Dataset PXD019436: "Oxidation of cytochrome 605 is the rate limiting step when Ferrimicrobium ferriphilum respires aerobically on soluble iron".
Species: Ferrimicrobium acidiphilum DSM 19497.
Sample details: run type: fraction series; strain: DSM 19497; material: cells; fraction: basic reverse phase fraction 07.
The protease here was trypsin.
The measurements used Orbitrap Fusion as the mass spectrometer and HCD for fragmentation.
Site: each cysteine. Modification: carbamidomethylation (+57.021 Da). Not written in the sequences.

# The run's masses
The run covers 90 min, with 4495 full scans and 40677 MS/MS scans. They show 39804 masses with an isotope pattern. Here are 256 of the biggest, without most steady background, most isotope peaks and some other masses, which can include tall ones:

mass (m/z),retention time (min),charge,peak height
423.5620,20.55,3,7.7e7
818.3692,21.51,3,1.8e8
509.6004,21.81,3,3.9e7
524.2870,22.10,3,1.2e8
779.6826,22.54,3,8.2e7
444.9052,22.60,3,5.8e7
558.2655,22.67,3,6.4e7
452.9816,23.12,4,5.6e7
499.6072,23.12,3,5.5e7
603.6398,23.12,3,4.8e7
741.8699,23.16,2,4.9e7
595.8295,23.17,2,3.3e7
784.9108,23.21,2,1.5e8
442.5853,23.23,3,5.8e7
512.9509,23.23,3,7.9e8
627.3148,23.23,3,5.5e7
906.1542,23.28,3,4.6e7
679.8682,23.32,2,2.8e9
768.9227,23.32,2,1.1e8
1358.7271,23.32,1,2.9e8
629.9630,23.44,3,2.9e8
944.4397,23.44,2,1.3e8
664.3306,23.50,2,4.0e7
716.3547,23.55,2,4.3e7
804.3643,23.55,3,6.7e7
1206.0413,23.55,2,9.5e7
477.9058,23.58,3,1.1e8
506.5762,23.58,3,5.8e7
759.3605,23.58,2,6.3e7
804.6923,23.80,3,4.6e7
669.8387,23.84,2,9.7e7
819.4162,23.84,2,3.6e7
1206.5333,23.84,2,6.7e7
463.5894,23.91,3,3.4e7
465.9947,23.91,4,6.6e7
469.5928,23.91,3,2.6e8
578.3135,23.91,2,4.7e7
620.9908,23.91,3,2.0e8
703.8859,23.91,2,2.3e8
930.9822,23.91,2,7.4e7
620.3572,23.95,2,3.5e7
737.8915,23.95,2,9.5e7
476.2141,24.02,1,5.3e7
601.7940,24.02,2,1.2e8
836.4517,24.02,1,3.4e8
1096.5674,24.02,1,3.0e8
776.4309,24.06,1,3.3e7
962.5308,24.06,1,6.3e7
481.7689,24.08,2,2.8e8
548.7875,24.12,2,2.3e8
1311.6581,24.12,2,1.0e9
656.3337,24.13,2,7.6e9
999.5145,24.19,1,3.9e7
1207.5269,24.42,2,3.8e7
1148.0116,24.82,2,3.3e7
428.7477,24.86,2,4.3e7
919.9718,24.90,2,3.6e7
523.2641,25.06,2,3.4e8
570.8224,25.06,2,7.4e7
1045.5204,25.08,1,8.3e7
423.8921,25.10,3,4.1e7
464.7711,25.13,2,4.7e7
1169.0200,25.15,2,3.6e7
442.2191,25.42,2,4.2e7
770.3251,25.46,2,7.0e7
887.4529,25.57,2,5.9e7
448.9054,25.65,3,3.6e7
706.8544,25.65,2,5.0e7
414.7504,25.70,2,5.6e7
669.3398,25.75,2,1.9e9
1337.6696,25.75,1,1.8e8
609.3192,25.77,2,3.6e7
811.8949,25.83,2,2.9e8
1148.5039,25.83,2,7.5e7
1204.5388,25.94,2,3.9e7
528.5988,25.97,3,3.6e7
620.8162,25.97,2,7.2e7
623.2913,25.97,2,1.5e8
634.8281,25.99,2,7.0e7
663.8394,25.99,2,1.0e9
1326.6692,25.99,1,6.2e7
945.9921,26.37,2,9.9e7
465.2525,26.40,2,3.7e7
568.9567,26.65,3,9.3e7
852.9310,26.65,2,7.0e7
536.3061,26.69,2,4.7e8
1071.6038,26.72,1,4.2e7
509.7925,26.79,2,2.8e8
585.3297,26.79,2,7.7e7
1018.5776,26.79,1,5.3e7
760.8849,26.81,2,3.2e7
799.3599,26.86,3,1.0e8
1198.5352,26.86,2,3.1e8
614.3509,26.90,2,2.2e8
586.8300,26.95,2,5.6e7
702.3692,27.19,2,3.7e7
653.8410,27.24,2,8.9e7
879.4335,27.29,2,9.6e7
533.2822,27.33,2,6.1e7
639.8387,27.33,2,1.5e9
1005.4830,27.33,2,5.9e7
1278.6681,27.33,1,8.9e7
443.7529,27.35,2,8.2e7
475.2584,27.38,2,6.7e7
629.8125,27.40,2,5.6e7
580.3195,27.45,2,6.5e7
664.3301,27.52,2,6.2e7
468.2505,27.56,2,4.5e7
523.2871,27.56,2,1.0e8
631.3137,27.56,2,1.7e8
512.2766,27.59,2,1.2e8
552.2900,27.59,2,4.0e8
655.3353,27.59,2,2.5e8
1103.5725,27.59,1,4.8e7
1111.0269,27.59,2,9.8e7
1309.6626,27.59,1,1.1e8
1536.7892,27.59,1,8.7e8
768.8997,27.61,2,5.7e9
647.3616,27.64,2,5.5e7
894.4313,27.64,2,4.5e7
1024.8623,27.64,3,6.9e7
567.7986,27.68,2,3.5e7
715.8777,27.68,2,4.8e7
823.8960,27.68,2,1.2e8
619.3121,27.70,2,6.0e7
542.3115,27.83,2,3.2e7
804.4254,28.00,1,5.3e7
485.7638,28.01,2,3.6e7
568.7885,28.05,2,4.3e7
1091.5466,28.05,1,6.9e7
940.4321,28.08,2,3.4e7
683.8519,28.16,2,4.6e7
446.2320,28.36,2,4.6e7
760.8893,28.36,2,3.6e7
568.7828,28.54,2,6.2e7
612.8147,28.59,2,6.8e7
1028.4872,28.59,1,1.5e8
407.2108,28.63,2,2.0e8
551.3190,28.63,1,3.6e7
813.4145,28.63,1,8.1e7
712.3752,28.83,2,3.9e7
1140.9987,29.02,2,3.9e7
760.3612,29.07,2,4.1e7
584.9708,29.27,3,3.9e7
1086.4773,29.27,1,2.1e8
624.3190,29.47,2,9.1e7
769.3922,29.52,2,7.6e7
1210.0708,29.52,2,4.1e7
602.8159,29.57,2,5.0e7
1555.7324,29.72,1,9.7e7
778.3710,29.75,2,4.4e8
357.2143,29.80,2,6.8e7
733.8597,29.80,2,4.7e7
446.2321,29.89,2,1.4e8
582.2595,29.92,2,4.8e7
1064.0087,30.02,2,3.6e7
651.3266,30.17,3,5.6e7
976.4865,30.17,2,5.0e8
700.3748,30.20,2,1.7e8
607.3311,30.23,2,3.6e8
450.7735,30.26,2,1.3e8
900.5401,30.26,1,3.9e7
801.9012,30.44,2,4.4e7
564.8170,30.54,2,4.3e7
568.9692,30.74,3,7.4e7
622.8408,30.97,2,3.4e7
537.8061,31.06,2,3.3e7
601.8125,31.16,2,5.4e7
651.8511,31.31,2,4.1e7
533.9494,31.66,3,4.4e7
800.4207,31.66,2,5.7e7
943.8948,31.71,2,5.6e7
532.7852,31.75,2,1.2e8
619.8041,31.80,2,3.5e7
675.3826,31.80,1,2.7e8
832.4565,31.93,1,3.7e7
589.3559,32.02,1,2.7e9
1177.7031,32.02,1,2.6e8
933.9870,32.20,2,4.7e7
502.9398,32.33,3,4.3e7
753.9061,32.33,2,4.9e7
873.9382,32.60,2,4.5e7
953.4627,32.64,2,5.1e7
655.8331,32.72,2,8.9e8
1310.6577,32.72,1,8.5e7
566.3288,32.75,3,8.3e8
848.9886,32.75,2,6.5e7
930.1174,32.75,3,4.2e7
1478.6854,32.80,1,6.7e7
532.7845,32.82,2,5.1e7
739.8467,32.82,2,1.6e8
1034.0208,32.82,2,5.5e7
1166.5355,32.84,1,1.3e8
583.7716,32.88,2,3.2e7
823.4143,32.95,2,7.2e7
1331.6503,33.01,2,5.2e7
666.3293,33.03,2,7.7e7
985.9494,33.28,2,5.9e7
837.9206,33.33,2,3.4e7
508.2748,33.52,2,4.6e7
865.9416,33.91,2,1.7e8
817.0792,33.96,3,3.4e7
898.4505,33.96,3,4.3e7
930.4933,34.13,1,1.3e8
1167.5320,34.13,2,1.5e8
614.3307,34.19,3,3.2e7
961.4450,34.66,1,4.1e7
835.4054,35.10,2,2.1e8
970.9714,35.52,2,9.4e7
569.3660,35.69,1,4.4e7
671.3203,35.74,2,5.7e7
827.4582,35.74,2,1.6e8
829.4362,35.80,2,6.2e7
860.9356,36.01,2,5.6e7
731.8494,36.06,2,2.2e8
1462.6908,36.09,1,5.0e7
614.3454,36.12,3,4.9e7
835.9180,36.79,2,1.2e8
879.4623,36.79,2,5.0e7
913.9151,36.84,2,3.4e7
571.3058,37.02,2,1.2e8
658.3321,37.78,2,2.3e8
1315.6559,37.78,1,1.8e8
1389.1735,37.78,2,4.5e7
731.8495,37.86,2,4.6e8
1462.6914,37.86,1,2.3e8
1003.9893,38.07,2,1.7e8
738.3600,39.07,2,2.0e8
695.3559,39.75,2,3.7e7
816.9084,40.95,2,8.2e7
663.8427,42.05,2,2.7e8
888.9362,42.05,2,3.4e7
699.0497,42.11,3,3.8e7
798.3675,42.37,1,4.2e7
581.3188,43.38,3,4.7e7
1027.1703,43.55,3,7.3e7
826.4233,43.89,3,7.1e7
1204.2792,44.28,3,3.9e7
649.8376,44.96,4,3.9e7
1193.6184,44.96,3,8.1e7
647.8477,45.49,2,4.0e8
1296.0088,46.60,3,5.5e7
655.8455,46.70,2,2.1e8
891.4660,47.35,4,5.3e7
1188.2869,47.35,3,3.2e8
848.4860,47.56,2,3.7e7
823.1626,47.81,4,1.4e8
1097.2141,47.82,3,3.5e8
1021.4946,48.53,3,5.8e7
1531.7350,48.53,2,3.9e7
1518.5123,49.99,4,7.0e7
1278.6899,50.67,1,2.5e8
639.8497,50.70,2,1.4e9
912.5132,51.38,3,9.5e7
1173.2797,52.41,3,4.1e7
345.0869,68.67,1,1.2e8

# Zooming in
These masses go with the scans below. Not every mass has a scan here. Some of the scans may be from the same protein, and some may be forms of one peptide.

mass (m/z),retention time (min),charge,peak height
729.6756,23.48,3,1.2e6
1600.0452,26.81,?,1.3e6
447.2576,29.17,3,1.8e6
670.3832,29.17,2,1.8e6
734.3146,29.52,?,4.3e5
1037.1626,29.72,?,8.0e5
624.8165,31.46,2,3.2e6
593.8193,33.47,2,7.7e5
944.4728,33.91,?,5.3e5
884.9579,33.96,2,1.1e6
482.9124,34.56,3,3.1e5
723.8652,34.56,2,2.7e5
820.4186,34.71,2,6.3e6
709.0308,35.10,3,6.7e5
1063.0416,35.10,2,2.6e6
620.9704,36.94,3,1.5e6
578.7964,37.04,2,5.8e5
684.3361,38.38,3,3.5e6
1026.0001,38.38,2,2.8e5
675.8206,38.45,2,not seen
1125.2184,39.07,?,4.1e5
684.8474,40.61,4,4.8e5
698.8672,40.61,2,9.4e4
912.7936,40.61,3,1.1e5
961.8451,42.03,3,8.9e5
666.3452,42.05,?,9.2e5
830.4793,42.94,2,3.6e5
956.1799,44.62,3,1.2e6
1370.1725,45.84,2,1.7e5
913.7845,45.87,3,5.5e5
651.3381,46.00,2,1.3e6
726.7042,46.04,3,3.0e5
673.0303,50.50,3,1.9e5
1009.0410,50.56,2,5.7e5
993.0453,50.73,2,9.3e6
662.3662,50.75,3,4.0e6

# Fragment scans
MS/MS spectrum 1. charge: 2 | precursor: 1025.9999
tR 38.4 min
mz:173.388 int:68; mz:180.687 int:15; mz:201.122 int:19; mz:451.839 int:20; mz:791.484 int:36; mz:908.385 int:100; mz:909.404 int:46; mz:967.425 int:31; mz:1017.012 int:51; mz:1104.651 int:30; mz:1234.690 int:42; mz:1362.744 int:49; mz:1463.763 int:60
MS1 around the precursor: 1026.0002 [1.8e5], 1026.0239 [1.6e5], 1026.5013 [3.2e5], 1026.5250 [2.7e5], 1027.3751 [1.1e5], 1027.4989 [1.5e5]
First choice: EDQSQTEEEALLEVFKR (0.90)
Fragment assignments: [(791.484, "y6"), (1104.651, "y9"), (1362.744, "y11"), (1463.763, "y12"), (1017.012, "parent-H2O++")]

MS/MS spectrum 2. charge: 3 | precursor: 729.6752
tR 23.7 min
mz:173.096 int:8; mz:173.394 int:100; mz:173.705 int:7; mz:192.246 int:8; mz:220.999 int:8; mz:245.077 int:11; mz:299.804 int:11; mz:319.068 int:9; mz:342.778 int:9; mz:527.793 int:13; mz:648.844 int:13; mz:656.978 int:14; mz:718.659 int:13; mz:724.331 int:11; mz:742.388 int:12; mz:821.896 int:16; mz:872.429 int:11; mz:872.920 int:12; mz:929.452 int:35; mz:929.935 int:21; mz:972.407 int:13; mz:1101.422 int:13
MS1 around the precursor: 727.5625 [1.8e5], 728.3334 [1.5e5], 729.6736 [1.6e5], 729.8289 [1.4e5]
First choice: SNQNTCWNQRPLVDQGNR (0.90)
Fragment assignments: [(527.793, "y9++"), (648.844, "y11++"), (821.896, "y13++"), (872.429, "y14++"), (929.452, "y15++")]

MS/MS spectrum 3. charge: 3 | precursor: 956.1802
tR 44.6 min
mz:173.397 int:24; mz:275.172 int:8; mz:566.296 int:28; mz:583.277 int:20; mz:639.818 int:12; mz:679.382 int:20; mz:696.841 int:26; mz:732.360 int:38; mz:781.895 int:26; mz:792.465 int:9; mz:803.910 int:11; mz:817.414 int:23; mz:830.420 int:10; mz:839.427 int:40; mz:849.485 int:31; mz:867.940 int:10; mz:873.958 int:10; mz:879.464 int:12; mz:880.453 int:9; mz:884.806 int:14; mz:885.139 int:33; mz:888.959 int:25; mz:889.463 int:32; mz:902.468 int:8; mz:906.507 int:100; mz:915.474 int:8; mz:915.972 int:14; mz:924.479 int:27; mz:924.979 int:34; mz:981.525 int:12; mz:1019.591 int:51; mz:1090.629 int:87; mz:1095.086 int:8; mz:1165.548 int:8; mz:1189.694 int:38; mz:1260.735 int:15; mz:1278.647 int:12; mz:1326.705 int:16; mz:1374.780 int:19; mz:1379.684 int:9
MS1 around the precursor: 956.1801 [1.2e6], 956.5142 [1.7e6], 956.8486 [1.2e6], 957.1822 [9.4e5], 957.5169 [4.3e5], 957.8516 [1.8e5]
First choice: LTPPNRPGSAGMAELNAVALGGLLGSFAGK (0.90)
Fragment assignments: [(275.172, "y3"), (566.296, "y6"), (792.465, "y8"), (849.485, "y9"), (906.507, "y10"), (1019.591, "y11"), (1090.629, "y12"), (1189.694, "y13"), (1260.735, "y14"), (1374.780, "y15"), (1326.705, "y28++"), (884.806, "y28+++"), (1379.684, "b14"), (803.910, "b16++"), (839.427, "b17++"), (888.959, "b18++"), (924.479, "b19++"), (830.420, "b17-H2O++"), (880.453, "b18-NH3++"), (915.474, "b19-H2O++"), (915.972, "b19-NH3++"), (885.139, "y28+++ isotope"), (889.463, "b18++ isotope"), (924.979, "b19++ isotope")]

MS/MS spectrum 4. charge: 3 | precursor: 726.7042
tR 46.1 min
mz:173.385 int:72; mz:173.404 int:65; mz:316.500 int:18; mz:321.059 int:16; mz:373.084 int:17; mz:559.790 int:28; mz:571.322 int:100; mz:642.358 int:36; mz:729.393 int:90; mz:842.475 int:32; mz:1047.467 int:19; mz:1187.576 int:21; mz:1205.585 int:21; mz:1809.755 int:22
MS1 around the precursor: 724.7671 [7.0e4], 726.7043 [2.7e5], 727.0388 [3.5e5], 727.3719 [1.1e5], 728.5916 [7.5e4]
First choice: MVITATQMLESMISAPTPTR (0.90)
Fragment assignments: [(571.322, "y5"), (642.358, "y6"), (729.393, "y7"), (842.475, "y8"), (1205.585, "b11"), (1187.576, "b11-H2O")]

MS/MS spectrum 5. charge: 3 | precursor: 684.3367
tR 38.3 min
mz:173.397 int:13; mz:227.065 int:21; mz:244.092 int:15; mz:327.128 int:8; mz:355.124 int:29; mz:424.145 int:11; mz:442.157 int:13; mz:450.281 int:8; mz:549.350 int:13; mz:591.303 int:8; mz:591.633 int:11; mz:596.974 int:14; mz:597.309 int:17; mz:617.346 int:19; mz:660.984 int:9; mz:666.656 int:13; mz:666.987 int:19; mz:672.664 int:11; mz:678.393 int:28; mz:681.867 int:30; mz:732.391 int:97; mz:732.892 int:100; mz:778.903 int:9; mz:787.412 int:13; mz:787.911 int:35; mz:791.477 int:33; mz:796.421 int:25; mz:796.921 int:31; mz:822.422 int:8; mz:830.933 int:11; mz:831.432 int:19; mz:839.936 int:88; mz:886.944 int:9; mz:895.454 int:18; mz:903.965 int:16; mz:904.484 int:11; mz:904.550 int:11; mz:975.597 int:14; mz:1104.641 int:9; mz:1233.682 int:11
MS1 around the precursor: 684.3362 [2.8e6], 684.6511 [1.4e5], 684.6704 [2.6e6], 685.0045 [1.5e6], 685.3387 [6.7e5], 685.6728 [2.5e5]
First choice: EDQSQTEEEALLEVFKR (0.99)
Fragment assignments: [(450.281, "y3"), (549.350, "y4"), (678.393, "y5"), (791.477, "y6"), (975.597, "y8"), (1104.641, "y9"), (1233.682, "y10"), (617.346, "y10++"), (681.867, "y11++"), (732.391, "y12++"), (796.421, "y13++"), (839.936, "y14++"), (903.965, "y15++"), (787.412, "y13-H2O++"), (787.911, "y13-NH3++"), (830.933, "y14-H2O++"), (895.454, "y15-NH3++"), (227.065, "b2-H2O"), (355.124, "b3-H2O"), (442.157, "b4-H2O"), (244.092, "internal-DQ"), (732.892, "y12++ isotope"), (796.921, "y13++ isotope"), (831.432, "y14-H2O++ isotope")]

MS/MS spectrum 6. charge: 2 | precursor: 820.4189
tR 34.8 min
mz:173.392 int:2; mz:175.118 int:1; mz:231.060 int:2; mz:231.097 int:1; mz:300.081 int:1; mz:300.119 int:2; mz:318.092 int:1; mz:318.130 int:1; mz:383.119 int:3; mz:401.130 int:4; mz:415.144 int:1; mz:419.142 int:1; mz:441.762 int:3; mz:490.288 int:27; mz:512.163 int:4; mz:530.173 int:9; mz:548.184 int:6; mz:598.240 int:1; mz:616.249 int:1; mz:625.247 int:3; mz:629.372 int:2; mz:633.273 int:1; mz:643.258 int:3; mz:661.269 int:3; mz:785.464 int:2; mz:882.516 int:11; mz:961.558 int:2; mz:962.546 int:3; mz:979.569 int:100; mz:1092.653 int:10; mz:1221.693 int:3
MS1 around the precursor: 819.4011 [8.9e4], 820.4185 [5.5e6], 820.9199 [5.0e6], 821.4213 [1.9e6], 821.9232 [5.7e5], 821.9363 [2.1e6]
First choice: DDSTELPPGVNQLVR (0.99)
Fragment assignments: [(175.118, "y1"), (629.372, "y5"), (785.464, "y7"), (882.516, "y8"), (441.762, "y8++"), (979.569, "y9"), (490.288, "y9++"), (1092.653, "y10"), (1221.693, "y11"), (231.060, "b2"), (318.092, "b3"), (419.142, "b4"), (548.184, "b5"), (661.269, "b6"), (962.546, "y9-NH3"), (300.081, "b3-H2O"), (401.130, "b4-H2O"), (530.173, "b5-H2O"), (643.258, "b6-H2O"), (633.273, "a6"), (231.097, "internal-TE"), (300.119, "internal-STE-H2O"), (318.130, "internal-STE")]

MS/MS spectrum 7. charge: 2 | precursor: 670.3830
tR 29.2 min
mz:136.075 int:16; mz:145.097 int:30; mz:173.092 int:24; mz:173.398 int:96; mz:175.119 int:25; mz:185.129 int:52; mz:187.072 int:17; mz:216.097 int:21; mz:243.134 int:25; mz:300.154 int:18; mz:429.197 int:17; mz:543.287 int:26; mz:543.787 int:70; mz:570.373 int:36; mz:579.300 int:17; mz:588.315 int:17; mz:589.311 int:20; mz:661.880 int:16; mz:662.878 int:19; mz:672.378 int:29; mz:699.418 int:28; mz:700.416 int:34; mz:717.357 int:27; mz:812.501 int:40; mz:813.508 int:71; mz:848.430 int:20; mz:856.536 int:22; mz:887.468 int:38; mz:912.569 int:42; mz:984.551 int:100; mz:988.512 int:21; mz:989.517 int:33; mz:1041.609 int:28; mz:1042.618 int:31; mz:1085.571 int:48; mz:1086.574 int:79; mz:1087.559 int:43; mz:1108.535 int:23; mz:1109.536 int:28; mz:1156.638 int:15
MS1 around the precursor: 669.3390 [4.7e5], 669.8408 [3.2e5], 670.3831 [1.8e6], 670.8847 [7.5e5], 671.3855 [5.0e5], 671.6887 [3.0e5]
First choice: EGLEVIEPLGKR (0.90)
Fragment assignments: [(175.119, "y1"), (570.373, "y5"), (699.418, "y6"), (812.501, "y7"), (187.072, "b2"), (300.154, "b3"), (429.197, "b4"), (661.880, "parent-NH3++")]

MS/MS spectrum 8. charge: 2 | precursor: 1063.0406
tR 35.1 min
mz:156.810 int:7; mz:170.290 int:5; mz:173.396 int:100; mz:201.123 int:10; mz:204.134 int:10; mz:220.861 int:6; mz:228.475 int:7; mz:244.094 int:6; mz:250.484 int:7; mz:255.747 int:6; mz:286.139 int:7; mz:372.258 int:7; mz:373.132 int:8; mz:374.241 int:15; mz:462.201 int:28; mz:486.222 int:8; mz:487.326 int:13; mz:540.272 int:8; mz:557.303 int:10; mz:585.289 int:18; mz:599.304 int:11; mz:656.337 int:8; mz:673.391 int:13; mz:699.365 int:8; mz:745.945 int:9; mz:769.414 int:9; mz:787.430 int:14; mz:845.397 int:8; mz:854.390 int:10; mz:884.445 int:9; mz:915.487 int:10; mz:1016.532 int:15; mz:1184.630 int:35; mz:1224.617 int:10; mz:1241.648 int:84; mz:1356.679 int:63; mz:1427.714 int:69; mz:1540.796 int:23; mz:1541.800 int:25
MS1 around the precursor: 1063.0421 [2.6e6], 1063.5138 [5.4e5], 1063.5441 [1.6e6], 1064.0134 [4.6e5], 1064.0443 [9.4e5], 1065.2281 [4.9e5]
First choice: VEAGDLLADGPATQNGELGLGK (0.99)
Fragment assignments: [(204.134, "y2"), (374.241, "y4"), (487.326, "y5"), (673.391, "y7"), (787.430, "y8"), (915.487, "y9"), (1016.532, "y10"), (1184.630, "y12"), (1241.648, "y13"), (1356.679, "y14"), (1427.714, "y15"), (1540.796, "y16"), (585.289, "b6"), (769.414, "b8"), (884.445, "b9"), (1224.617, "y13-NH3"), (201.123, "a2"), (244.094, "internal-AGD"), (286.139, "internal-GDL"), (1541.800, "y16 isotope")]

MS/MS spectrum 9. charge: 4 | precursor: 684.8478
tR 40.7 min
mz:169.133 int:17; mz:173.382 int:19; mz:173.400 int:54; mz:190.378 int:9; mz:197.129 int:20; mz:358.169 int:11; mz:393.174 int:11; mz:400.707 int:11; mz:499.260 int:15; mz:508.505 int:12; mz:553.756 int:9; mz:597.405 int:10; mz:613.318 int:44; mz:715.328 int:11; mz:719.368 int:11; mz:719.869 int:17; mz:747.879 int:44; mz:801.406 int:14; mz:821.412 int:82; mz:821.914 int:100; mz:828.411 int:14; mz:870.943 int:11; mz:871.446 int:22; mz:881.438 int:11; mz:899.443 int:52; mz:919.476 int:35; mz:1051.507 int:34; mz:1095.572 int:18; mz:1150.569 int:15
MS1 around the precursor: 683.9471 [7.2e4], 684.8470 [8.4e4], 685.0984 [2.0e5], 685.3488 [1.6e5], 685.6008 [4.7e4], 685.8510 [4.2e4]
First choice: FLHDW(+15.99)LAPVFGSSLVSYHLSSTEK (0.35)
Fragment assignments: [(801.406, "y7"), (1051.507, "y9"), (1150.569, "y10"), (719.368, "y13++"), (747.879, "y14++"), (821.412, "y15++"), (870.943, "y16++"), (919.476, "y17++"), (613.318, "y17+++"), (715.328, "b5"), (358.169, "b5++"), (828.411, "b6"), (899.443, "b7"), (1095.572, "b9"), (881.438, "b7-H2O"), (871.446, "a7"), (169.133, "internal-PV-CO"), (197.129, "internal-PV"), (719.869, "y13++ isotope"), (821.914, "y15++ isotope")]

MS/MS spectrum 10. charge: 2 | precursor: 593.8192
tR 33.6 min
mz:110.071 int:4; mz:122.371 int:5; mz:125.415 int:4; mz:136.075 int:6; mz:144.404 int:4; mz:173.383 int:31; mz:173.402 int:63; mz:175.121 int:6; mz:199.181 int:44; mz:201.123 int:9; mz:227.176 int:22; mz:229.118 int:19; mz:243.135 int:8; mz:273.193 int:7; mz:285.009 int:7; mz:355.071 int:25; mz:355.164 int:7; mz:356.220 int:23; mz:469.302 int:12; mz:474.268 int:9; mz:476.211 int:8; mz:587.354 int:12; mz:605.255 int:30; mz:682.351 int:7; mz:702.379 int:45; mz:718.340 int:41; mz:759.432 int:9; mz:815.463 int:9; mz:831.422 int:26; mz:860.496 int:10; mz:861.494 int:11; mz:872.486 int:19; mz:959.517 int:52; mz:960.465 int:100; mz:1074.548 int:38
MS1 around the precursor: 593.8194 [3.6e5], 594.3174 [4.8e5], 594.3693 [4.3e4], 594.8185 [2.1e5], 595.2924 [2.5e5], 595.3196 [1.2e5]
First choice: LLELAGKEGEQ (0.65)
Fragment assignments: [(718.340, "y7"), (831.422, "y8"), (960.465, "y9"), (227.176, "b2"), (356.220, "b3"), (469.302, "b4"), (199.181, "a2")]

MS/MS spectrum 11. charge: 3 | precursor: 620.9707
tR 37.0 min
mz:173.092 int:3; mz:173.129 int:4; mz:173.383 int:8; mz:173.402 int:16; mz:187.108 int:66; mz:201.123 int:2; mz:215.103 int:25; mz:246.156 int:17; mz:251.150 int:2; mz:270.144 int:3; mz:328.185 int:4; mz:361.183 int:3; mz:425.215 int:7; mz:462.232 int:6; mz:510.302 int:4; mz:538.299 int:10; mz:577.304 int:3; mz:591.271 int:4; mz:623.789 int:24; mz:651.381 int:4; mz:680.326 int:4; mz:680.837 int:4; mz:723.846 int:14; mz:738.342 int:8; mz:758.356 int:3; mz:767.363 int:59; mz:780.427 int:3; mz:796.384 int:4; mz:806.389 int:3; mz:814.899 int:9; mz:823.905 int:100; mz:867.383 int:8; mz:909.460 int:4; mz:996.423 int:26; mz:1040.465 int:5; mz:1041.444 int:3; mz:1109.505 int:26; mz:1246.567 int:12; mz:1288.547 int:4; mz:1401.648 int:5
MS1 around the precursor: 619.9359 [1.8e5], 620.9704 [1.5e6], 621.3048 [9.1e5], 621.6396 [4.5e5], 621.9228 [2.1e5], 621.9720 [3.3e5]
First choice: DVLSSIHIEEFETDAR (0.99)
Fragment assignments: [(246.156, "y2"), (361.183, "y3"), (462.232, "y4"), (591.271, "y5"), (738.342, "y6"), (867.383, "y7"), (996.423, "y8"), (1109.505, "y9"), (1246.567, "y10"), (623.789, "y10++"), (680.326, "y11++"), (723.846, "y12++"), (767.363, "y13++"), (823.905, "y14++"), (215.103, "b2"), (328.185, "b3"), (758.356, "y13-H2O++"), (814.899, "y14-H2O++"), (187.108, "a2"), (173.129, "internal-LS-CO"), (201.123, "internal-LS"), (251.150, "internal-IH"), (425.215, "internal-SSIH")]

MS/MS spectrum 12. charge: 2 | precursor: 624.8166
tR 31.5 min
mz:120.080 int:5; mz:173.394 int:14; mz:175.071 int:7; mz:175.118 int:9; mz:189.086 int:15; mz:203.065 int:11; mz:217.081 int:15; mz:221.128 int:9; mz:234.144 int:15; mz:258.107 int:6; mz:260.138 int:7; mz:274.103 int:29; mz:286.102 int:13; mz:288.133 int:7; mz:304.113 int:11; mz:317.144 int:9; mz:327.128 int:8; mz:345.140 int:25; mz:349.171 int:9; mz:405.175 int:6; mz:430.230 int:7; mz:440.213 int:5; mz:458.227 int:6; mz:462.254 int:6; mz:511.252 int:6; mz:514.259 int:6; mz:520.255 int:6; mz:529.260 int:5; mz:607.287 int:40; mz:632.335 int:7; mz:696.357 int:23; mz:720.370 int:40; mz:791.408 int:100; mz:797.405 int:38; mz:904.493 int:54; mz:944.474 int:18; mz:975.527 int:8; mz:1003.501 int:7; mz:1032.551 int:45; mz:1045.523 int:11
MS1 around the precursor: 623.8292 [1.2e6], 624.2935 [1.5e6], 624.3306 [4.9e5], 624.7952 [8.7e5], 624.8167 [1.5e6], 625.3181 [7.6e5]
First choice: SEGAIALSMVDR (0.99)
Fragment assignments: [(175.118, "y1"), (520.255, "y4"), (607.287, "y5"), (720.370, "y6"), (791.408, "y7"), (904.493, "y8"), (975.527, "y9"), (1032.551, "y10"), (217.081, "b2"), (274.103, "b3"), (345.140, "b4"), (458.227, "b5"), (529.260, "b6"), (327.128, "b4-H2O"), (440.213, "b5-H2O"), (511.252, "b6-H2O"), (189.086, "a2"), (317.144, "a4"), (430.230, "a5"), (258.107, "internal-EGA")]

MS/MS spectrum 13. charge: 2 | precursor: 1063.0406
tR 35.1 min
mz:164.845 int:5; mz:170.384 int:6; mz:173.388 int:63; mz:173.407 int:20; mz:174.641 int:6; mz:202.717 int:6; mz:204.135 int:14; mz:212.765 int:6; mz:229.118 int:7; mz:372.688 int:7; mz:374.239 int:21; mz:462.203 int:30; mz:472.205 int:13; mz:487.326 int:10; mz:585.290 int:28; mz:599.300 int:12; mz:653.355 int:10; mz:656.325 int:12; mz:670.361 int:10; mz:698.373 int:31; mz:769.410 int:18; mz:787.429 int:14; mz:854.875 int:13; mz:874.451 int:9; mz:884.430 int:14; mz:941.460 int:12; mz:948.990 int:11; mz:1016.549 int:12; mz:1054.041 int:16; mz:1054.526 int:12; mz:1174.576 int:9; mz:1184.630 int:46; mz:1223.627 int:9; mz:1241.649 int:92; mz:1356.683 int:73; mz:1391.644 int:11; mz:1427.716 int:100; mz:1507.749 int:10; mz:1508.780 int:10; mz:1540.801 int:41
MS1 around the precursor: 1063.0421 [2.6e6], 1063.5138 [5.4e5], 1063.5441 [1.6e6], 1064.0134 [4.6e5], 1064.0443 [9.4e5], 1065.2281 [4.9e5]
The same precursor as scan 8 and at about the same time. Recurring here: that scan's y5, y8, y10, y12, y13, y14, y15 and y16.
First choice: VEAGDLLADGPATQNGELGLGK (0.99)
Fragment assignments: [(204.135, "y2"), (374.239, "y4"), (487.326, "y5"), (787.429, "y8"), (1016.549, "y10"), (1184.630, "y12"), (1241.649, "y13"), (1356.683, "y14"), (1427.716, "y15"), (1540.801, "y16"), (948.990, "y20++"), (229.118, "b2"), (472.205, "b5"), (585.290, "b6"), (698.373, "b7"), (769.410, "b8"), (884.430, "b9"), (941.460, "b10"), (1054.041, "parent-H2O++"), (1054.526, "parent-NH3++")]

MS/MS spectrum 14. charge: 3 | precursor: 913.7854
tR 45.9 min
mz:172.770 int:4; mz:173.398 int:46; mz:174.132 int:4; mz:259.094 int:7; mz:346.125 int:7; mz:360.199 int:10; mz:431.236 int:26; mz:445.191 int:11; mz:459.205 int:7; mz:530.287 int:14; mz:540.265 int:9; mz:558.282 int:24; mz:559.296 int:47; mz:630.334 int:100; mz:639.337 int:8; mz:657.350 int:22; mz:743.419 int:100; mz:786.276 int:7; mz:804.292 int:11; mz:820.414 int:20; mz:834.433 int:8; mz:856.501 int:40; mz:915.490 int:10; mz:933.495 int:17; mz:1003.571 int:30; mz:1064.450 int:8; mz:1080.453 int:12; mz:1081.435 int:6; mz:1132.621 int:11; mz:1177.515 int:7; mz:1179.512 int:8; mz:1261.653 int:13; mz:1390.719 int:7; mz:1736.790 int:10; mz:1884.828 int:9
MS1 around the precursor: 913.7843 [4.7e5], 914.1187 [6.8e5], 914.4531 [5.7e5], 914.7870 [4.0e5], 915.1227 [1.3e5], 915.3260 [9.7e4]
First choice: VTEDIVYLTADEEEEFIIAQANAR (0.99)
Fragment assignments: [(360.199, "y3"), (431.236, "y4"), (559.296, "y5"), (630.334, "y6"), (743.419, "y7"), (856.501, "y8"), (1003.571, "y9"), (1132.621, "y10"), (1261.653, "y11"), (1390.719, "y12"), (445.191, "b4"), (558.282, "b5"), (657.350, "b6"), (820.414, "b7"), (933.495, "b8"), (1736.790, "b15"), (540.265, "b5-H2O"), (639.337, "b6-H2O"), (915.490, "b8-H2O"), (530.287, "a5"), (259.094, "internal-EE"), (346.125, "internal-TED")]

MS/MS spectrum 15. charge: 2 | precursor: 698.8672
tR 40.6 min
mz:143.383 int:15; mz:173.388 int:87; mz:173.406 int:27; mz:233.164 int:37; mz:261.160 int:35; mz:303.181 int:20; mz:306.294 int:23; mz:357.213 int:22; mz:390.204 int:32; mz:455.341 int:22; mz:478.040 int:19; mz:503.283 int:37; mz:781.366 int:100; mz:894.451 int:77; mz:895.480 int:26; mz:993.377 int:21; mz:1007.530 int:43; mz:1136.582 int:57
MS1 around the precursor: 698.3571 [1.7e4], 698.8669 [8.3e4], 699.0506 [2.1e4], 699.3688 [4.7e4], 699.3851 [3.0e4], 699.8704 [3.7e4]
First choice: FLEIIGW(+15.99)YSPR (0.30); else FLEIIGWYSP(+15.99)R (0.05)
The doubt is over which residue is modified.
Fragment assignments (best match): [(781.366, "y6"), (894.451, "y7"), (1007.530, "y8"), (1136.582, "y9"), (261.160, "b2"), (390.204, "b3"), (233.164, "a2")]

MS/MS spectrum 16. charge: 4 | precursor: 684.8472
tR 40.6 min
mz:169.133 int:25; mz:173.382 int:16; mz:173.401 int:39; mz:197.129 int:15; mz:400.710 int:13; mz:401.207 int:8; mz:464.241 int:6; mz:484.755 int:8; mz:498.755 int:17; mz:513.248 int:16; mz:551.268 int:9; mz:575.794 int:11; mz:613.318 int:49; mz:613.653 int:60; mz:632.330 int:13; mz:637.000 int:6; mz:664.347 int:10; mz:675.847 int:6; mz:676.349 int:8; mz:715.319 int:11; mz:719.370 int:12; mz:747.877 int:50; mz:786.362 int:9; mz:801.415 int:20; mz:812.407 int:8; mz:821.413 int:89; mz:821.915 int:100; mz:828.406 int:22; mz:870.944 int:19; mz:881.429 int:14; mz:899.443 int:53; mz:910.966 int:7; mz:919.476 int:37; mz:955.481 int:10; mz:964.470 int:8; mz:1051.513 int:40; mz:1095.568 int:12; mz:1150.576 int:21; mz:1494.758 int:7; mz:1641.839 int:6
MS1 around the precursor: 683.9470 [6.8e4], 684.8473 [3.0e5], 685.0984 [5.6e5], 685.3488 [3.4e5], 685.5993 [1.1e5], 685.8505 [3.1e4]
First choice: FLHDW(+15.99)LAPVFGSSLVSYHLSSTEK (0.90)
Fragment assignments: [(464.241, "y4"), (551.268, "y5"), (664.347, "y6"), (801.415, "y7"), (401.207, "y7++"), (964.470, "y8"), (1051.513, "y9"), (1150.576, "y10"), (575.794, "y10++"), (632.330, "y11++"), (675.847, "y12++"), (719.370, "y13++"), (1494.758, "y14"), (747.877, "y14++"), (1641.839, "y15"), (821.413, "y15++"), (870.944, "y16++"), (919.476, "y17++"), (613.318, "y17+++"), (637.000, "y18+++"), (513.248, "b4"), (715.319, "b5"), (828.406, "b6"), (899.443, "b7"), (498.755, "b8++"), (1095.568, "b9"), (812.407, "y15-H2O++"), (910.966, "y17-NH3++"), (881.429, "b7-H2O"), (169.133, "internal-PV-CO"), (197.129, "internal-PV"), (613.653, "y17+++ isotope"), (676.349, "y12++ isotope"), (821.915, "y15++ isotope")]

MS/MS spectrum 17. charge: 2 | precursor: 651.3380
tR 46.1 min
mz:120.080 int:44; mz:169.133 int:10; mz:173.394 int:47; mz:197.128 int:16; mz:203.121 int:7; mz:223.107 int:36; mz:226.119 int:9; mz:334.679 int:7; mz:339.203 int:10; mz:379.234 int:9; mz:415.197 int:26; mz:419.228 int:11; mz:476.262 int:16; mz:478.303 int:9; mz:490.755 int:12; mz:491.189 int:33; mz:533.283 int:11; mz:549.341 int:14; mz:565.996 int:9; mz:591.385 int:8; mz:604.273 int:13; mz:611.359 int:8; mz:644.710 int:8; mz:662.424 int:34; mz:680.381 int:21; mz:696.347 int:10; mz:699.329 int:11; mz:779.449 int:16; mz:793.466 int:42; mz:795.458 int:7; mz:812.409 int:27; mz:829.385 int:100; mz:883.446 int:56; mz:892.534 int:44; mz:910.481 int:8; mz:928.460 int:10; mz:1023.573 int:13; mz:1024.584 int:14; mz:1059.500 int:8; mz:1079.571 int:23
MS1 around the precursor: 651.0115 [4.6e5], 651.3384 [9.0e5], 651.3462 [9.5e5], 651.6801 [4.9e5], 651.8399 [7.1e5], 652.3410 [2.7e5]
First choice: FLHDWLAPVFG (0.99)
Fragment assignments: [(223.107, "y2"), (419.228, "y4"), (699.329, "b5"), (812.409, "b6"), (883.446, "b7"), (490.755, "b8++"), (1079.571, "b9"), (415.197, "internal-DWL"), (120.080, "immonium F")]

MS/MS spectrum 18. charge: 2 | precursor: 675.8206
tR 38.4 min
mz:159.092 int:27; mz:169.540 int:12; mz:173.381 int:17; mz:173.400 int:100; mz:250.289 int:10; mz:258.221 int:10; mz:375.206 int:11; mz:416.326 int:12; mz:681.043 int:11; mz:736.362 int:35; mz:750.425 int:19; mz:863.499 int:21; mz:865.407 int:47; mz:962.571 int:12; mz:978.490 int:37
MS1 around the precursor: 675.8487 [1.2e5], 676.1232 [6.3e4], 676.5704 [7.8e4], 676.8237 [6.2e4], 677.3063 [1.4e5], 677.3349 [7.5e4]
First choice: GEWLEFDVEAR (0.90)
Fragment assignments: [(375.206, "y3"), (736.362, "y6"), (865.407, "y7"), (978.490, "y8"), (159.092, "immonium W")]

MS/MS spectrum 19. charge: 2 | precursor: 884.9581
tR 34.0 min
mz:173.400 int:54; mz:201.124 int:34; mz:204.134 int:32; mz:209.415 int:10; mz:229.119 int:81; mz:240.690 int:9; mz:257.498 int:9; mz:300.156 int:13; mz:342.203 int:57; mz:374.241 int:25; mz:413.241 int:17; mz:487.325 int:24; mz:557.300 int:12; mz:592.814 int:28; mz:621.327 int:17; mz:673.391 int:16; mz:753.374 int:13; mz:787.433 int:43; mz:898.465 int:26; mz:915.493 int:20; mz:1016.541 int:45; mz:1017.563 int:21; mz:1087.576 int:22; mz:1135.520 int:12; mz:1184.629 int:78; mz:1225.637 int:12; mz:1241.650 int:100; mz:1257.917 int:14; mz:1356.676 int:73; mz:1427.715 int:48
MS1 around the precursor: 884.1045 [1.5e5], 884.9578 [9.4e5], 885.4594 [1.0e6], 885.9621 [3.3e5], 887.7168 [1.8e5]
Compared with scan 8, this peptide measures about 356.16 Da lighter. Shared peaks include scan 8's y7, y8, y9, y10, y12, y13, y14 and y15. Shifted by that mass: scan 8's b6 to 229.119 (b2 here), b8 to 413.241 (b4 here).
First choice: DLLADGPATQNGELGLGK (0.99)
Fragment assignments: [(204.134, "y2"), (374.241, "y4"), (487.325, "y5"), (673.391, "y7"), (787.433, "y8"), (915.493, "y9"), (1016.541, "y10"), (1087.576, "y11"), (1184.629, "y12"), (592.814, "y12++"), (1241.650, "y13"), (621.327, "y13++"), (1356.676, "y14"), (1427.715, "y15"), (229.119, "b2"), (342.203, "b3"), (413.241, "b4"), (753.374, "b8"), (898.465, "y9-NH3"), (201.124, "a2"), (300.156, "internal-LAD")]

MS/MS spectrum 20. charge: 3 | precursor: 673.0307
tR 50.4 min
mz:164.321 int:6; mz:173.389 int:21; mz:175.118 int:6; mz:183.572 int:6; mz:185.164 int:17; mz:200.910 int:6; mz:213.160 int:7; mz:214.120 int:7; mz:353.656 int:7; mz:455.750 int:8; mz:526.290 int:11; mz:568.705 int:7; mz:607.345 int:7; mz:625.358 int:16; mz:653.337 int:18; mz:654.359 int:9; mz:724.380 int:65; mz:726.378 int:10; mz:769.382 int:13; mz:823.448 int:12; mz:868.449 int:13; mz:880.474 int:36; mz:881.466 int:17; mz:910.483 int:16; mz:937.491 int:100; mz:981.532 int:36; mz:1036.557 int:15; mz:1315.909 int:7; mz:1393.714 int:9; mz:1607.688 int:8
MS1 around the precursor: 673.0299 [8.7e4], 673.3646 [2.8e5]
First choice: VIDPTVIDGAVGGVAW(+31.99)LFR (0.85)
Fragment assignments: [(175.118, "y1"), (653.337, "y4"), (724.380, "y5"), (823.448, "y6"), (880.474, "y7"), (937.491, "y8"), (1036.557, "y9"), (213.160, "b2"), (526.290, "b5"), (625.358, "b6"), (910.483, "b9"), (981.532, "b10"), (607.345, "b6-H2O"), (185.164, "a2"), (214.120, "internal-VGG")]

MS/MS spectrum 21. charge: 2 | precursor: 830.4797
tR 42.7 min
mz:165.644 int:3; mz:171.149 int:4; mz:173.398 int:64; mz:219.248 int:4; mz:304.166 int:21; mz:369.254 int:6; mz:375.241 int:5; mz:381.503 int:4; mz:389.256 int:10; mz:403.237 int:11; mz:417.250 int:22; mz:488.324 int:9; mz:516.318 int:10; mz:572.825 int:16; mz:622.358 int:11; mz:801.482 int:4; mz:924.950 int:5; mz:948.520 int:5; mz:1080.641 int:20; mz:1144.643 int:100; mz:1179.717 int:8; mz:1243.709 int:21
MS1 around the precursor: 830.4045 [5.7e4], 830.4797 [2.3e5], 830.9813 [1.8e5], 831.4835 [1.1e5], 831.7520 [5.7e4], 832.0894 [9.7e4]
First choice: FGVIVPVM(+15.99)ALAGSLAAK (0.90)
Fragment assignments: [(801.482, "y9"), (948.520, "y10"), (1144.643, "y12"), (572.825, "y12++"), (1243.709, "y13"), (622.358, "y13++"), (304.166, "b3"), (417.250, "b4"), (516.318, "b5"), (1080.641, "y12-CH4SO"), (1179.717, "y13-CH4SO"), (389.256, "a4"), (488.324, "a5")]

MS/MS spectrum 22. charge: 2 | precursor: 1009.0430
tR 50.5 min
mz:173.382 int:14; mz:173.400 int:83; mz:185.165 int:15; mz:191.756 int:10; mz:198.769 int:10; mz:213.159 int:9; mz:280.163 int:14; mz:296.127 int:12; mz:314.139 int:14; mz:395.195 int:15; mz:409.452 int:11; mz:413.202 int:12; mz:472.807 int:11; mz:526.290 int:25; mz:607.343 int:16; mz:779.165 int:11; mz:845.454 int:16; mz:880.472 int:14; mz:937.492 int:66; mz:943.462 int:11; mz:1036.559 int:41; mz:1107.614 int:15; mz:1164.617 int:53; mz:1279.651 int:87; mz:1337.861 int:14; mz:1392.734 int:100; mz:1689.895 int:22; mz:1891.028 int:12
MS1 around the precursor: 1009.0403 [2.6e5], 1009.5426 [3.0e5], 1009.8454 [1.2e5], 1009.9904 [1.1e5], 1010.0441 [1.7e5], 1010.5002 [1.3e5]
The same neutral mass as scan 20, at another charge and at about the same time. Recurring here: scan 20's b2, b5, y7, y8 and y9.
First choice: VIDPTVIDGAVGGVAW(+31.99)LFR (0.80)
Fragment assignments: [(880.472, "y7"), (937.492, "y8"), (1036.559, "y9"), (1164.617, "y11"), (1279.651, "y12"), (1392.734, "y13"), (1689.895, "y16"), (845.454, "y16++"), (213.159, "b2"), (526.290, "b5"), (607.343, "b6-H2O"), (185.165, "a2"), (413.202, "internal-DPTV")]

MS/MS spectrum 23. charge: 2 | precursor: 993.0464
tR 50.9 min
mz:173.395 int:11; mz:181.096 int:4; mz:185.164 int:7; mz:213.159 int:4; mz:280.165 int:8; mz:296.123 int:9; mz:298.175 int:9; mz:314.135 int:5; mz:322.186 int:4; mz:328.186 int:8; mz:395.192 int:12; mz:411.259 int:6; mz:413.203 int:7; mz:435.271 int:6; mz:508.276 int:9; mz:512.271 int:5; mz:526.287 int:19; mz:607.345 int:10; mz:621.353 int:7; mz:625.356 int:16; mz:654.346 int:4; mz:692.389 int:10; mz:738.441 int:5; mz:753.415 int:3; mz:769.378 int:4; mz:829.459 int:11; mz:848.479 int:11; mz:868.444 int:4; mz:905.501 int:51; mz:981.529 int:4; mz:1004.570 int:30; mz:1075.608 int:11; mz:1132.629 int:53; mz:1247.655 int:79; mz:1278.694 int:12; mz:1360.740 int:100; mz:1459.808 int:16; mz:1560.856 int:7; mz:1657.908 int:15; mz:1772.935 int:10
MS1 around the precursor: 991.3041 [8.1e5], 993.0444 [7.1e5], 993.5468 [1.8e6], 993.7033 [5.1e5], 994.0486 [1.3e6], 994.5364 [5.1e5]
Compared with scan 20, the neutral mass is about 31.99 Da lighter. Recurring here: that scan's b2, b5, b6 and b10. Moved by the same mass: scan 20's y4 to 621.353, y5 to 692.389, y7 to 848.479, y8 to 905.501, y9 to 1004.570.
First choice: VIDPTVIDGAVGGVAWLFR (0.99)
Fragment assignments: [(322.186, "y2"), (435.271, "y3"), (621.353, "y4"), (692.389, "y5"), (848.479, "y7"), (905.501, "y8"), (1004.570, "y9"), (1075.608, "y10"), (1132.629, "y11"), (1247.655, "y12"), (1360.740, "y13"), (1459.808, "y14"), (1560.856, "y15"), (1657.908, "y16"), (829.459, "y16++"), (1772.935, "y17"), (213.159, "b2"), (328.186, "b3"), (526.287, "b5"), (625.356, "b6"), (738.441, "b7"), (981.529, "b10"), (508.276, "b5-H2O"), (607.345, "b6-H2O"), (185.164, "a2"), (280.165, "internal-PTV-H2O"), (296.123, "internal-DPT-H2O"), (298.175, "internal-PTV"), (314.135, "internal-DPT"), (411.259, "internal-PTVI"), (413.203, "internal-DPTV")]

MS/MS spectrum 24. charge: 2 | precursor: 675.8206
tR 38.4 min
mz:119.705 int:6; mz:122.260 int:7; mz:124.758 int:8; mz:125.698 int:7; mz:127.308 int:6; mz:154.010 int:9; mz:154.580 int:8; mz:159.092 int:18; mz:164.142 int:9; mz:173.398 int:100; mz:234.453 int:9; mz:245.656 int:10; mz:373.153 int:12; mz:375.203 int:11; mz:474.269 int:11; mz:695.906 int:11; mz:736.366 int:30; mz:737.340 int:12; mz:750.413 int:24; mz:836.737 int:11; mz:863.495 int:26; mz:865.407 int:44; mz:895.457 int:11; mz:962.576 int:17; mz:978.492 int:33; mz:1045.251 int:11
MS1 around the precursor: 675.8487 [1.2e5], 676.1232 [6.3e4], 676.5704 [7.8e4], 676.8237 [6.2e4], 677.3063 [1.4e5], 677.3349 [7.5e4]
The same precursor as scan 18 and at about the same time. Shared peaks include that scan's y3, y6, y7 and y8.
First choice: GEWLEFDVEAR (0.99)
Fragment assignments: [(375.203, "y3"), (474.269, "y4"), (736.366, "y6"), (865.407, "y7"), (978.492, "y8"), (373.153, "b3"), (159.092, "immonium W")]

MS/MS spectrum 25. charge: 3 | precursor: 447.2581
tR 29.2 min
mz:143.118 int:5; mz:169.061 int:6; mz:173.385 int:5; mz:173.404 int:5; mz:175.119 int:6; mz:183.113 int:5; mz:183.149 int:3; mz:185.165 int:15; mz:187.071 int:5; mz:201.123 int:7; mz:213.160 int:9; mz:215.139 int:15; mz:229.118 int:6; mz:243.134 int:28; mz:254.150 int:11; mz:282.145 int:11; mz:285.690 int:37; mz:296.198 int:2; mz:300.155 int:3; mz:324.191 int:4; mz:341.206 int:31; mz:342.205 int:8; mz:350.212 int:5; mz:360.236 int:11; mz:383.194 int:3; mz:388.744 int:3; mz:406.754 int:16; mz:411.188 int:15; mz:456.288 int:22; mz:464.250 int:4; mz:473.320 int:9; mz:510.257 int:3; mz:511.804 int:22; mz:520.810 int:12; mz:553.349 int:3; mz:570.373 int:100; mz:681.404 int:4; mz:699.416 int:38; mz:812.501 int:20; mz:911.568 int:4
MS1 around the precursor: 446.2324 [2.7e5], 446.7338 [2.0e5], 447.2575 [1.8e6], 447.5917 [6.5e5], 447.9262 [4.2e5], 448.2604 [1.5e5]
Same neutral mass as scan 7, in a different charge state and at about the same time. Shared peaks include that scan's b2, b3, y1, y5, y6 and y7.
First choice: EGLEVIEPLGKR (0.99)
Fragment assignments: [(175.119, "y1"), (360.236, "y3"), (473.320, "y4"), (570.373, "y5"), (285.690, "y5++"), (699.416, "y6"), (350.212, "y6++"), (812.501, "y7"), (406.754, "y7++"), (911.568, "y8"), (456.288, "y8++"), (520.810, "y9++"), (187.071, "b2"), (300.155, "b3"), (553.349, "y5-NH3"), (681.404, "y6-H2O"), (341.206, "y6-H2O++"), (511.804, "y9-H2O++"), (169.061, "b2-H2O"), (282.145, "b3-H2O"), (411.188, "b4-H2O"), (510.257, "b5-H2O"), (185.165, "internal-VI-CO"), (201.123, "internal-EV-CO"), (213.160, "internal-VI"), (215.139, "internal-LE-CO"), (229.118, "internal-EV"), (243.134, "internal-LE"), (324.191, "internal-LEV-H2O"), (342.205, "internal-LEV")]

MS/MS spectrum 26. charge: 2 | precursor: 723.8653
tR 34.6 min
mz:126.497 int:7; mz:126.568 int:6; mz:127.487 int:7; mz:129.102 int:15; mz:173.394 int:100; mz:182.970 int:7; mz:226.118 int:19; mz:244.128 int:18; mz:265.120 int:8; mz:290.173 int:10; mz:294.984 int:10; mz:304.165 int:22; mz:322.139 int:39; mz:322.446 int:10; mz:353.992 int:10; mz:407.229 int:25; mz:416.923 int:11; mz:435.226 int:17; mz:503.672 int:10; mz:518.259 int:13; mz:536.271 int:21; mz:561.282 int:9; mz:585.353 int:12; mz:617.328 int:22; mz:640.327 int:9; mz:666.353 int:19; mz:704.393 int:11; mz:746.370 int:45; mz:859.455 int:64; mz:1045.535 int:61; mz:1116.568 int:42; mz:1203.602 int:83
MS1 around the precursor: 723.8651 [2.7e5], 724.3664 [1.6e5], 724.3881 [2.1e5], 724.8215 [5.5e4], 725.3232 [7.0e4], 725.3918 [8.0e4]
First choice: DKSAWLQ(+0.98)ALEER (0.99)
Fragment assignments: [(304.165, "y2"), (617.328, "y5"), (746.370, "y6"), (859.455, "y7"), (1045.535, "y8"), (1116.568, "y9"), (1203.602, "y10"), (666.353, "y11++"), (244.128, "b2"), (226.118, "b2-H2O")]

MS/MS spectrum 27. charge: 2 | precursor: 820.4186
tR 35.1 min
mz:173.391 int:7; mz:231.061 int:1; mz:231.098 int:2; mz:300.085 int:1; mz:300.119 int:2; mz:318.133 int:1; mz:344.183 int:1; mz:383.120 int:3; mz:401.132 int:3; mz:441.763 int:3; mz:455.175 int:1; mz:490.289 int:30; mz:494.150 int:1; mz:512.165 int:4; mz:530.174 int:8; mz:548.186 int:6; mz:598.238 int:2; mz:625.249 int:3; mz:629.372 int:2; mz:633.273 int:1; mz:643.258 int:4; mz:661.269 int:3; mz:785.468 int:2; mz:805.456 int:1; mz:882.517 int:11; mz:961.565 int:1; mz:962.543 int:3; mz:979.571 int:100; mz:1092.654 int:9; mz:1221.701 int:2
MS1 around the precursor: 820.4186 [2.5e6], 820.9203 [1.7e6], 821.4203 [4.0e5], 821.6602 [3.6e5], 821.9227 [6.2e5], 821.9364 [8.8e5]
The same precursor as scan 6 and at about the same time. The peaks in common include scan 6's y5, y7, y8, y8++, y9, y9++, y10 and y11.
First choice: DDSTELPPGVNQLVR (0.99)
Fragment assignments: [(629.372, "y5"), (785.468, "y7"), (882.517, "y8"), (441.763, "y8++"), (979.571, "y9"), (490.289, "y9++"), (1092.654, "y10"), (1221.701, "y11"), (231.061, "b2"), (548.186, "b5"), (661.269, "b6"), (962.543, "y9-NH3"), (300.085, "b3-H2O"), (401.132, "b4-H2O"), (530.174, "b5-H2O"), (643.258, "b6-H2O"), (633.273, "a6"), (231.098, "internal-TE"), (300.119, "internal-STE-H2O"), (318.133, "internal-STE"), (344.183, "internal-TEL")]

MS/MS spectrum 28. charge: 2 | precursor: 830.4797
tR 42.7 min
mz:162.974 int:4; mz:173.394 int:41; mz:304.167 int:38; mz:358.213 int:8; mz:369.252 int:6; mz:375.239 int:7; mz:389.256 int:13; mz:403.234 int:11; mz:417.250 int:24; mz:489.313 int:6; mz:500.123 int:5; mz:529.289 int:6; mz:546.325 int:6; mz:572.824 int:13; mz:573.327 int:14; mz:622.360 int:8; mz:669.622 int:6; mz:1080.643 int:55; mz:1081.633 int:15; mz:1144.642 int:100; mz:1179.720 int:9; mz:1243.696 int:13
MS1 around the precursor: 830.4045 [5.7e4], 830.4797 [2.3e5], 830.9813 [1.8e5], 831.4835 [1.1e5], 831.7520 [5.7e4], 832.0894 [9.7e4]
The same precursor as scan 21 and at about the same time. Shared peaks include scan 21's b3, b4, y12, y12++, y13 and y13++.
First choice: FGVIVPVM(+15.99)ALAGSLAAK (0.90)
Fragment assignments: [(546.325, "y6"), (1144.642, "y12"), (572.824, "y12++"), (1243.696, "y13"), (622.360, "y13++"), (304.167, "b3"), (417.250, "b4"), (1080.643, "y12-CH4SO"), (1179.720, "y13-CH4SO"), (389.256, "a4"), (369.252, "internal-GVIV"), (573.327, "y12++ isotope")]

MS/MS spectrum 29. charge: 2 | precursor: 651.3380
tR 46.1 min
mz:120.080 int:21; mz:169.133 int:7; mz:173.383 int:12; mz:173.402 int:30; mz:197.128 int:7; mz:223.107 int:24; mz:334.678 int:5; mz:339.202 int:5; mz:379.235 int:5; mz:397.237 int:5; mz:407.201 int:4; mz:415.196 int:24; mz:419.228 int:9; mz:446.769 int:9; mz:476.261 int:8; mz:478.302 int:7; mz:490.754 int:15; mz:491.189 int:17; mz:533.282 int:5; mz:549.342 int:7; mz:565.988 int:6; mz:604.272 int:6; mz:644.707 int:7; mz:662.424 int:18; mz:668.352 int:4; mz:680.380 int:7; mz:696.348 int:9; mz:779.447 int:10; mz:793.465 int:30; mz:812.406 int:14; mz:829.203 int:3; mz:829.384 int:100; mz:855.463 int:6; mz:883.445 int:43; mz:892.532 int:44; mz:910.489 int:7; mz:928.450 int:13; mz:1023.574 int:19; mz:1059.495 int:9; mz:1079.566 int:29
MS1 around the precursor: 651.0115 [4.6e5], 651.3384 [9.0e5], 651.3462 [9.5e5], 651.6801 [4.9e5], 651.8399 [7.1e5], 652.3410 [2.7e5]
Same precursor as scan 17 and at about the same time. Recurring here: scan 17's b6, b7, b8++, b9, y2 and y4.
First choice: FLHDWLAPVFG (0.75)
Fragment assignments: [(223.107, "y2"), (419.228, "y4"), (812.406, "b6"), (883.445, "b7"), (490.754, "b8++"), (1079.566, "b9"), (415.196, "internal-DWL"), (120.080, "immonium F")]

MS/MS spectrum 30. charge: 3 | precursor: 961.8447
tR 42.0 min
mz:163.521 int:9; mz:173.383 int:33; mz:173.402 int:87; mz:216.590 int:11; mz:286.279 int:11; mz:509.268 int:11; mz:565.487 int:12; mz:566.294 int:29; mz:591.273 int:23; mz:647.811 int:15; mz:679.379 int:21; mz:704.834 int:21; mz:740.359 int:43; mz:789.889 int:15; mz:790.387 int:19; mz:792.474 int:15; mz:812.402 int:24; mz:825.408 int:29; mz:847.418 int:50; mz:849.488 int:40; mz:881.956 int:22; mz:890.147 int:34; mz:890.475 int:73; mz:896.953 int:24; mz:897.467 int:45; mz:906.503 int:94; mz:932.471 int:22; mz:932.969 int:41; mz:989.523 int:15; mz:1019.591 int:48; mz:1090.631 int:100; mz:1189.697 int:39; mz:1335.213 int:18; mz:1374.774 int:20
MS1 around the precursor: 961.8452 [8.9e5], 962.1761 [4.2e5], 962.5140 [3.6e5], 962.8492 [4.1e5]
First choice: LTPPNRPGSAGM(+15.99)AELNAVALGGLLGSFAGK at M+1 (0.50); else LTPPNRP(+15.99)GSAGMAELNAVALGGLLGSFAGK at M+1 (0.35)
The doubt is over which residue is modified.
Fragment assignments (best match): [(509.268, "y5"), (566.294, "y6"), (849.488, "y9"), (906.503, "y10"), (1019.591, "y11"), (1090.631, "y12"), (1189.697, "y13"), (1374.774, "y15"), (679.379, "b6"), (847.418, "b17++"), (896.953, "b18++"), (932.471, "b19++"), (932.969, "b19++ isotope")]

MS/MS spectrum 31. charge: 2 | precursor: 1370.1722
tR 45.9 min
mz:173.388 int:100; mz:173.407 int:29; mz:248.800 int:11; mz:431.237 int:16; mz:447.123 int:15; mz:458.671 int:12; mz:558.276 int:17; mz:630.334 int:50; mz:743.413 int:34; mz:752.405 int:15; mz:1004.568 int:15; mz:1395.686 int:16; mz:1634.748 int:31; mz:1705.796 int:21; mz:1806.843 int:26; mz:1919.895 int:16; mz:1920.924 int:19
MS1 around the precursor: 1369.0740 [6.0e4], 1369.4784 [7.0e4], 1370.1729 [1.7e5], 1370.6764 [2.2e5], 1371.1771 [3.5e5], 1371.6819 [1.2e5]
The same neutral mass as scan 14, in a different charge state and at about the same time. Shared peaks include scan 14's b5, y4, y6 and y7.
First choice: VTEDIVYLTADEEEEFIIAQANAR (0.90)
Fragment assignments: [(431.237, "y4"), (630.334, "y6"), (743.413, "y7"), (1634.748, "y14"), (1705.796, "y15"), (1806.843, "y16"), (558.276, "b5")]

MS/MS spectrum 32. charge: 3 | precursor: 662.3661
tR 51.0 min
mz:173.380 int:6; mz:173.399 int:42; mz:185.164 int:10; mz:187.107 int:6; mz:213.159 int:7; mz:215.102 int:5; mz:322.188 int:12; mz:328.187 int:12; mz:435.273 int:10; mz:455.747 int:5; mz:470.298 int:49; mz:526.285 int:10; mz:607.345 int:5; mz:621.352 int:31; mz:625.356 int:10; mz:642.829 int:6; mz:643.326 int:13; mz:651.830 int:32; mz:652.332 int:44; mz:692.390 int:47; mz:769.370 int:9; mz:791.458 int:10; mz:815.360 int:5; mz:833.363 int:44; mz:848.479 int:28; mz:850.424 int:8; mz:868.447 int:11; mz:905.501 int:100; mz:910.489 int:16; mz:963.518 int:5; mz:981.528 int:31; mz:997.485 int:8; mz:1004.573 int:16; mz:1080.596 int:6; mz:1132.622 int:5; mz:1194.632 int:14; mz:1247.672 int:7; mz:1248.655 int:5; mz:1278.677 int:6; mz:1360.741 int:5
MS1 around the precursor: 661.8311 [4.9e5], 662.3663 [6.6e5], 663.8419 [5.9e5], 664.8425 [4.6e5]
Same neutral mass as scan 23, in a different charge state and at about the same time. Recurring here: that scan's y3, y4, y5, y7, y8, y9, y11 and y13.
First choice: VIDPTVIDGAVGGVAWLFR (0.99)
Fragment assignments: [(322.188, "y2"), (435.273, "y3"), (621.352, "y4"), (692.390, "y5"), (791.458, "y6"), (848.479, "y7"), (905.501, "y8"), (1004.573, "y9"), (1132.622, "y11"), (1360.741, "y13"), (213.159, "b2"), (328.187, "b3"), (526.285, "b5"), (625.356, "b6"), (910.489, "b9"), (981.528, "b10"), (1080.596, "b11"), (1194.632, "b13"), (607.345, "b6-H2O"), (963.518, "b10-H2O"), (185.164, "a2")]

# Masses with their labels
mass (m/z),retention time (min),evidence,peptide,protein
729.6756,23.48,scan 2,SNQNTCWNQRPLVDQGNR,rpoB
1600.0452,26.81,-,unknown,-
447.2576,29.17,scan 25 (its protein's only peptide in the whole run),EGLEVIEPLGKR,grpE (rests on one peptide)
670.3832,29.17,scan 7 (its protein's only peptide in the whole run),EGLEVIEPLGKR,grpE (rests on one peptide)
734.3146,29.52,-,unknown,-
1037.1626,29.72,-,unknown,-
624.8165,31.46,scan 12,SEGAIALSMVDR,tsf
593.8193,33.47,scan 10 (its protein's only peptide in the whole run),LLELAGKEGEQ (uncertain),"rpsP, if the peptide is right (rests on one peptide)"
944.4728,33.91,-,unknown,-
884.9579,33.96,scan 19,DLLADGPATQNGELGLGK,rpoB
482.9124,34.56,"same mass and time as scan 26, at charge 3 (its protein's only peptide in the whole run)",DKSAWLQ(+0.98)ALEER,Uncharacterized protein (A0A0D8FSZ4) (rests on one peptide)
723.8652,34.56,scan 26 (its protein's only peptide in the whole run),DKSAWLQ(+0.98)ALEER,Uncharacterized protein (A0A0D8FSZ4) (rests on one peptide)
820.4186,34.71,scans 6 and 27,DDSTELPPGVNQLVR,rpoB
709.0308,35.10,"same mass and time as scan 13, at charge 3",VEAGDLLADGPATQNGELGLGK,rpoB
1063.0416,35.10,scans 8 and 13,VEAGDLLADGPATQNGELGLGK,rpoB
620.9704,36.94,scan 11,DVLSSIHIEEFETDAR,rpoB
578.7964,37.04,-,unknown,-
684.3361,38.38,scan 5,EDQSQTEEEALLEVFKR,rpoB
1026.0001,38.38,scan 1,EDQSQTEEEALLEVFKR,rpoB
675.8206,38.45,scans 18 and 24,GEWLEFDVEAR,rpoB
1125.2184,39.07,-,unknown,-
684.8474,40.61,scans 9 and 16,FLHDW(+15.99)LAPVFGSSLVSYHLSSTEK,nuoL
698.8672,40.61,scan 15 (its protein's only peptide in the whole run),FLEIIGW(+15.99)YSPR (only a guess),"rpsP, if the peptide is right (rests on one peptide)"
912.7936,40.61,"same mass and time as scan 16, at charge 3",FLHDW(+15.99)LAPVFGSSLVSYHLSSTEK,nuoL
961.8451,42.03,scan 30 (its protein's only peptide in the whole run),LTPPNRPGSAGM(+15.99)AELNAVALGGLLGSFAGK at M+1 (site uncertain),Hydrolase (A0A0D8FV39) (rests on one peptide)
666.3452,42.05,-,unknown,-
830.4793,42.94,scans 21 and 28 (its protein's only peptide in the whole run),FGVIVPVM(+15.99)ALAGSLAAK,kdpA2 (rests on one peptide)
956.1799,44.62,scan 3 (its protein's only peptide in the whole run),LTPPNRPGSAGMAELNAVALGGLLGSFAGK,Hydrolase (A0A0D8FV39) (rests on one peptide)
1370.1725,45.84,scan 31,VTEDIVYLTADEEEEFIIAQANAR,rpoB
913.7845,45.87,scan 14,VTEDIVYLTADEEEEFIIAQANAR,rpoB
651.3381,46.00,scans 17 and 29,FLHDWLAPVFG,nuoL
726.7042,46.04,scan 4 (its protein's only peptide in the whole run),MVITATQMLESMISAPTPTR,pyk (rests on one peptide)
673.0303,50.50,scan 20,VIDPTVIDGAVGGVAW(+31.99)LFR,nuoL
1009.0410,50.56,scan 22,VIDPTVIDGAVGGVAW(+31.99)LFR (uncertain),"nuoL, if the peptide is right"
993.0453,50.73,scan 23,VIDPTVIDGAVGGVAWLFR,nuoL
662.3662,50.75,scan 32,VIDPTVIDGAVGGVAWLFR,nuoL

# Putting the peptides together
- Scans 1, 2, 5, 6, 8, 11, 13, 14, 18, 19, 24, 27 and 31: 8 peptides of DNA-directed RNA polymerase subunit beta (rpoB, A0A0D8FWV3). These scans cover residues 166-176, 227-243, 489-512, 669-708, 736-751 and 847-861 of its 1183 residues.
- Scans 16, 17, 20, 23 and 32: 3 peptides of NADH-quinone oxidoreductase subunit L (nuoL, A0A0D8FYQ5). These scans cover residues 482-505 and 569-587 of its 625 residues. Scans 9, 22 and 29 may belong here too.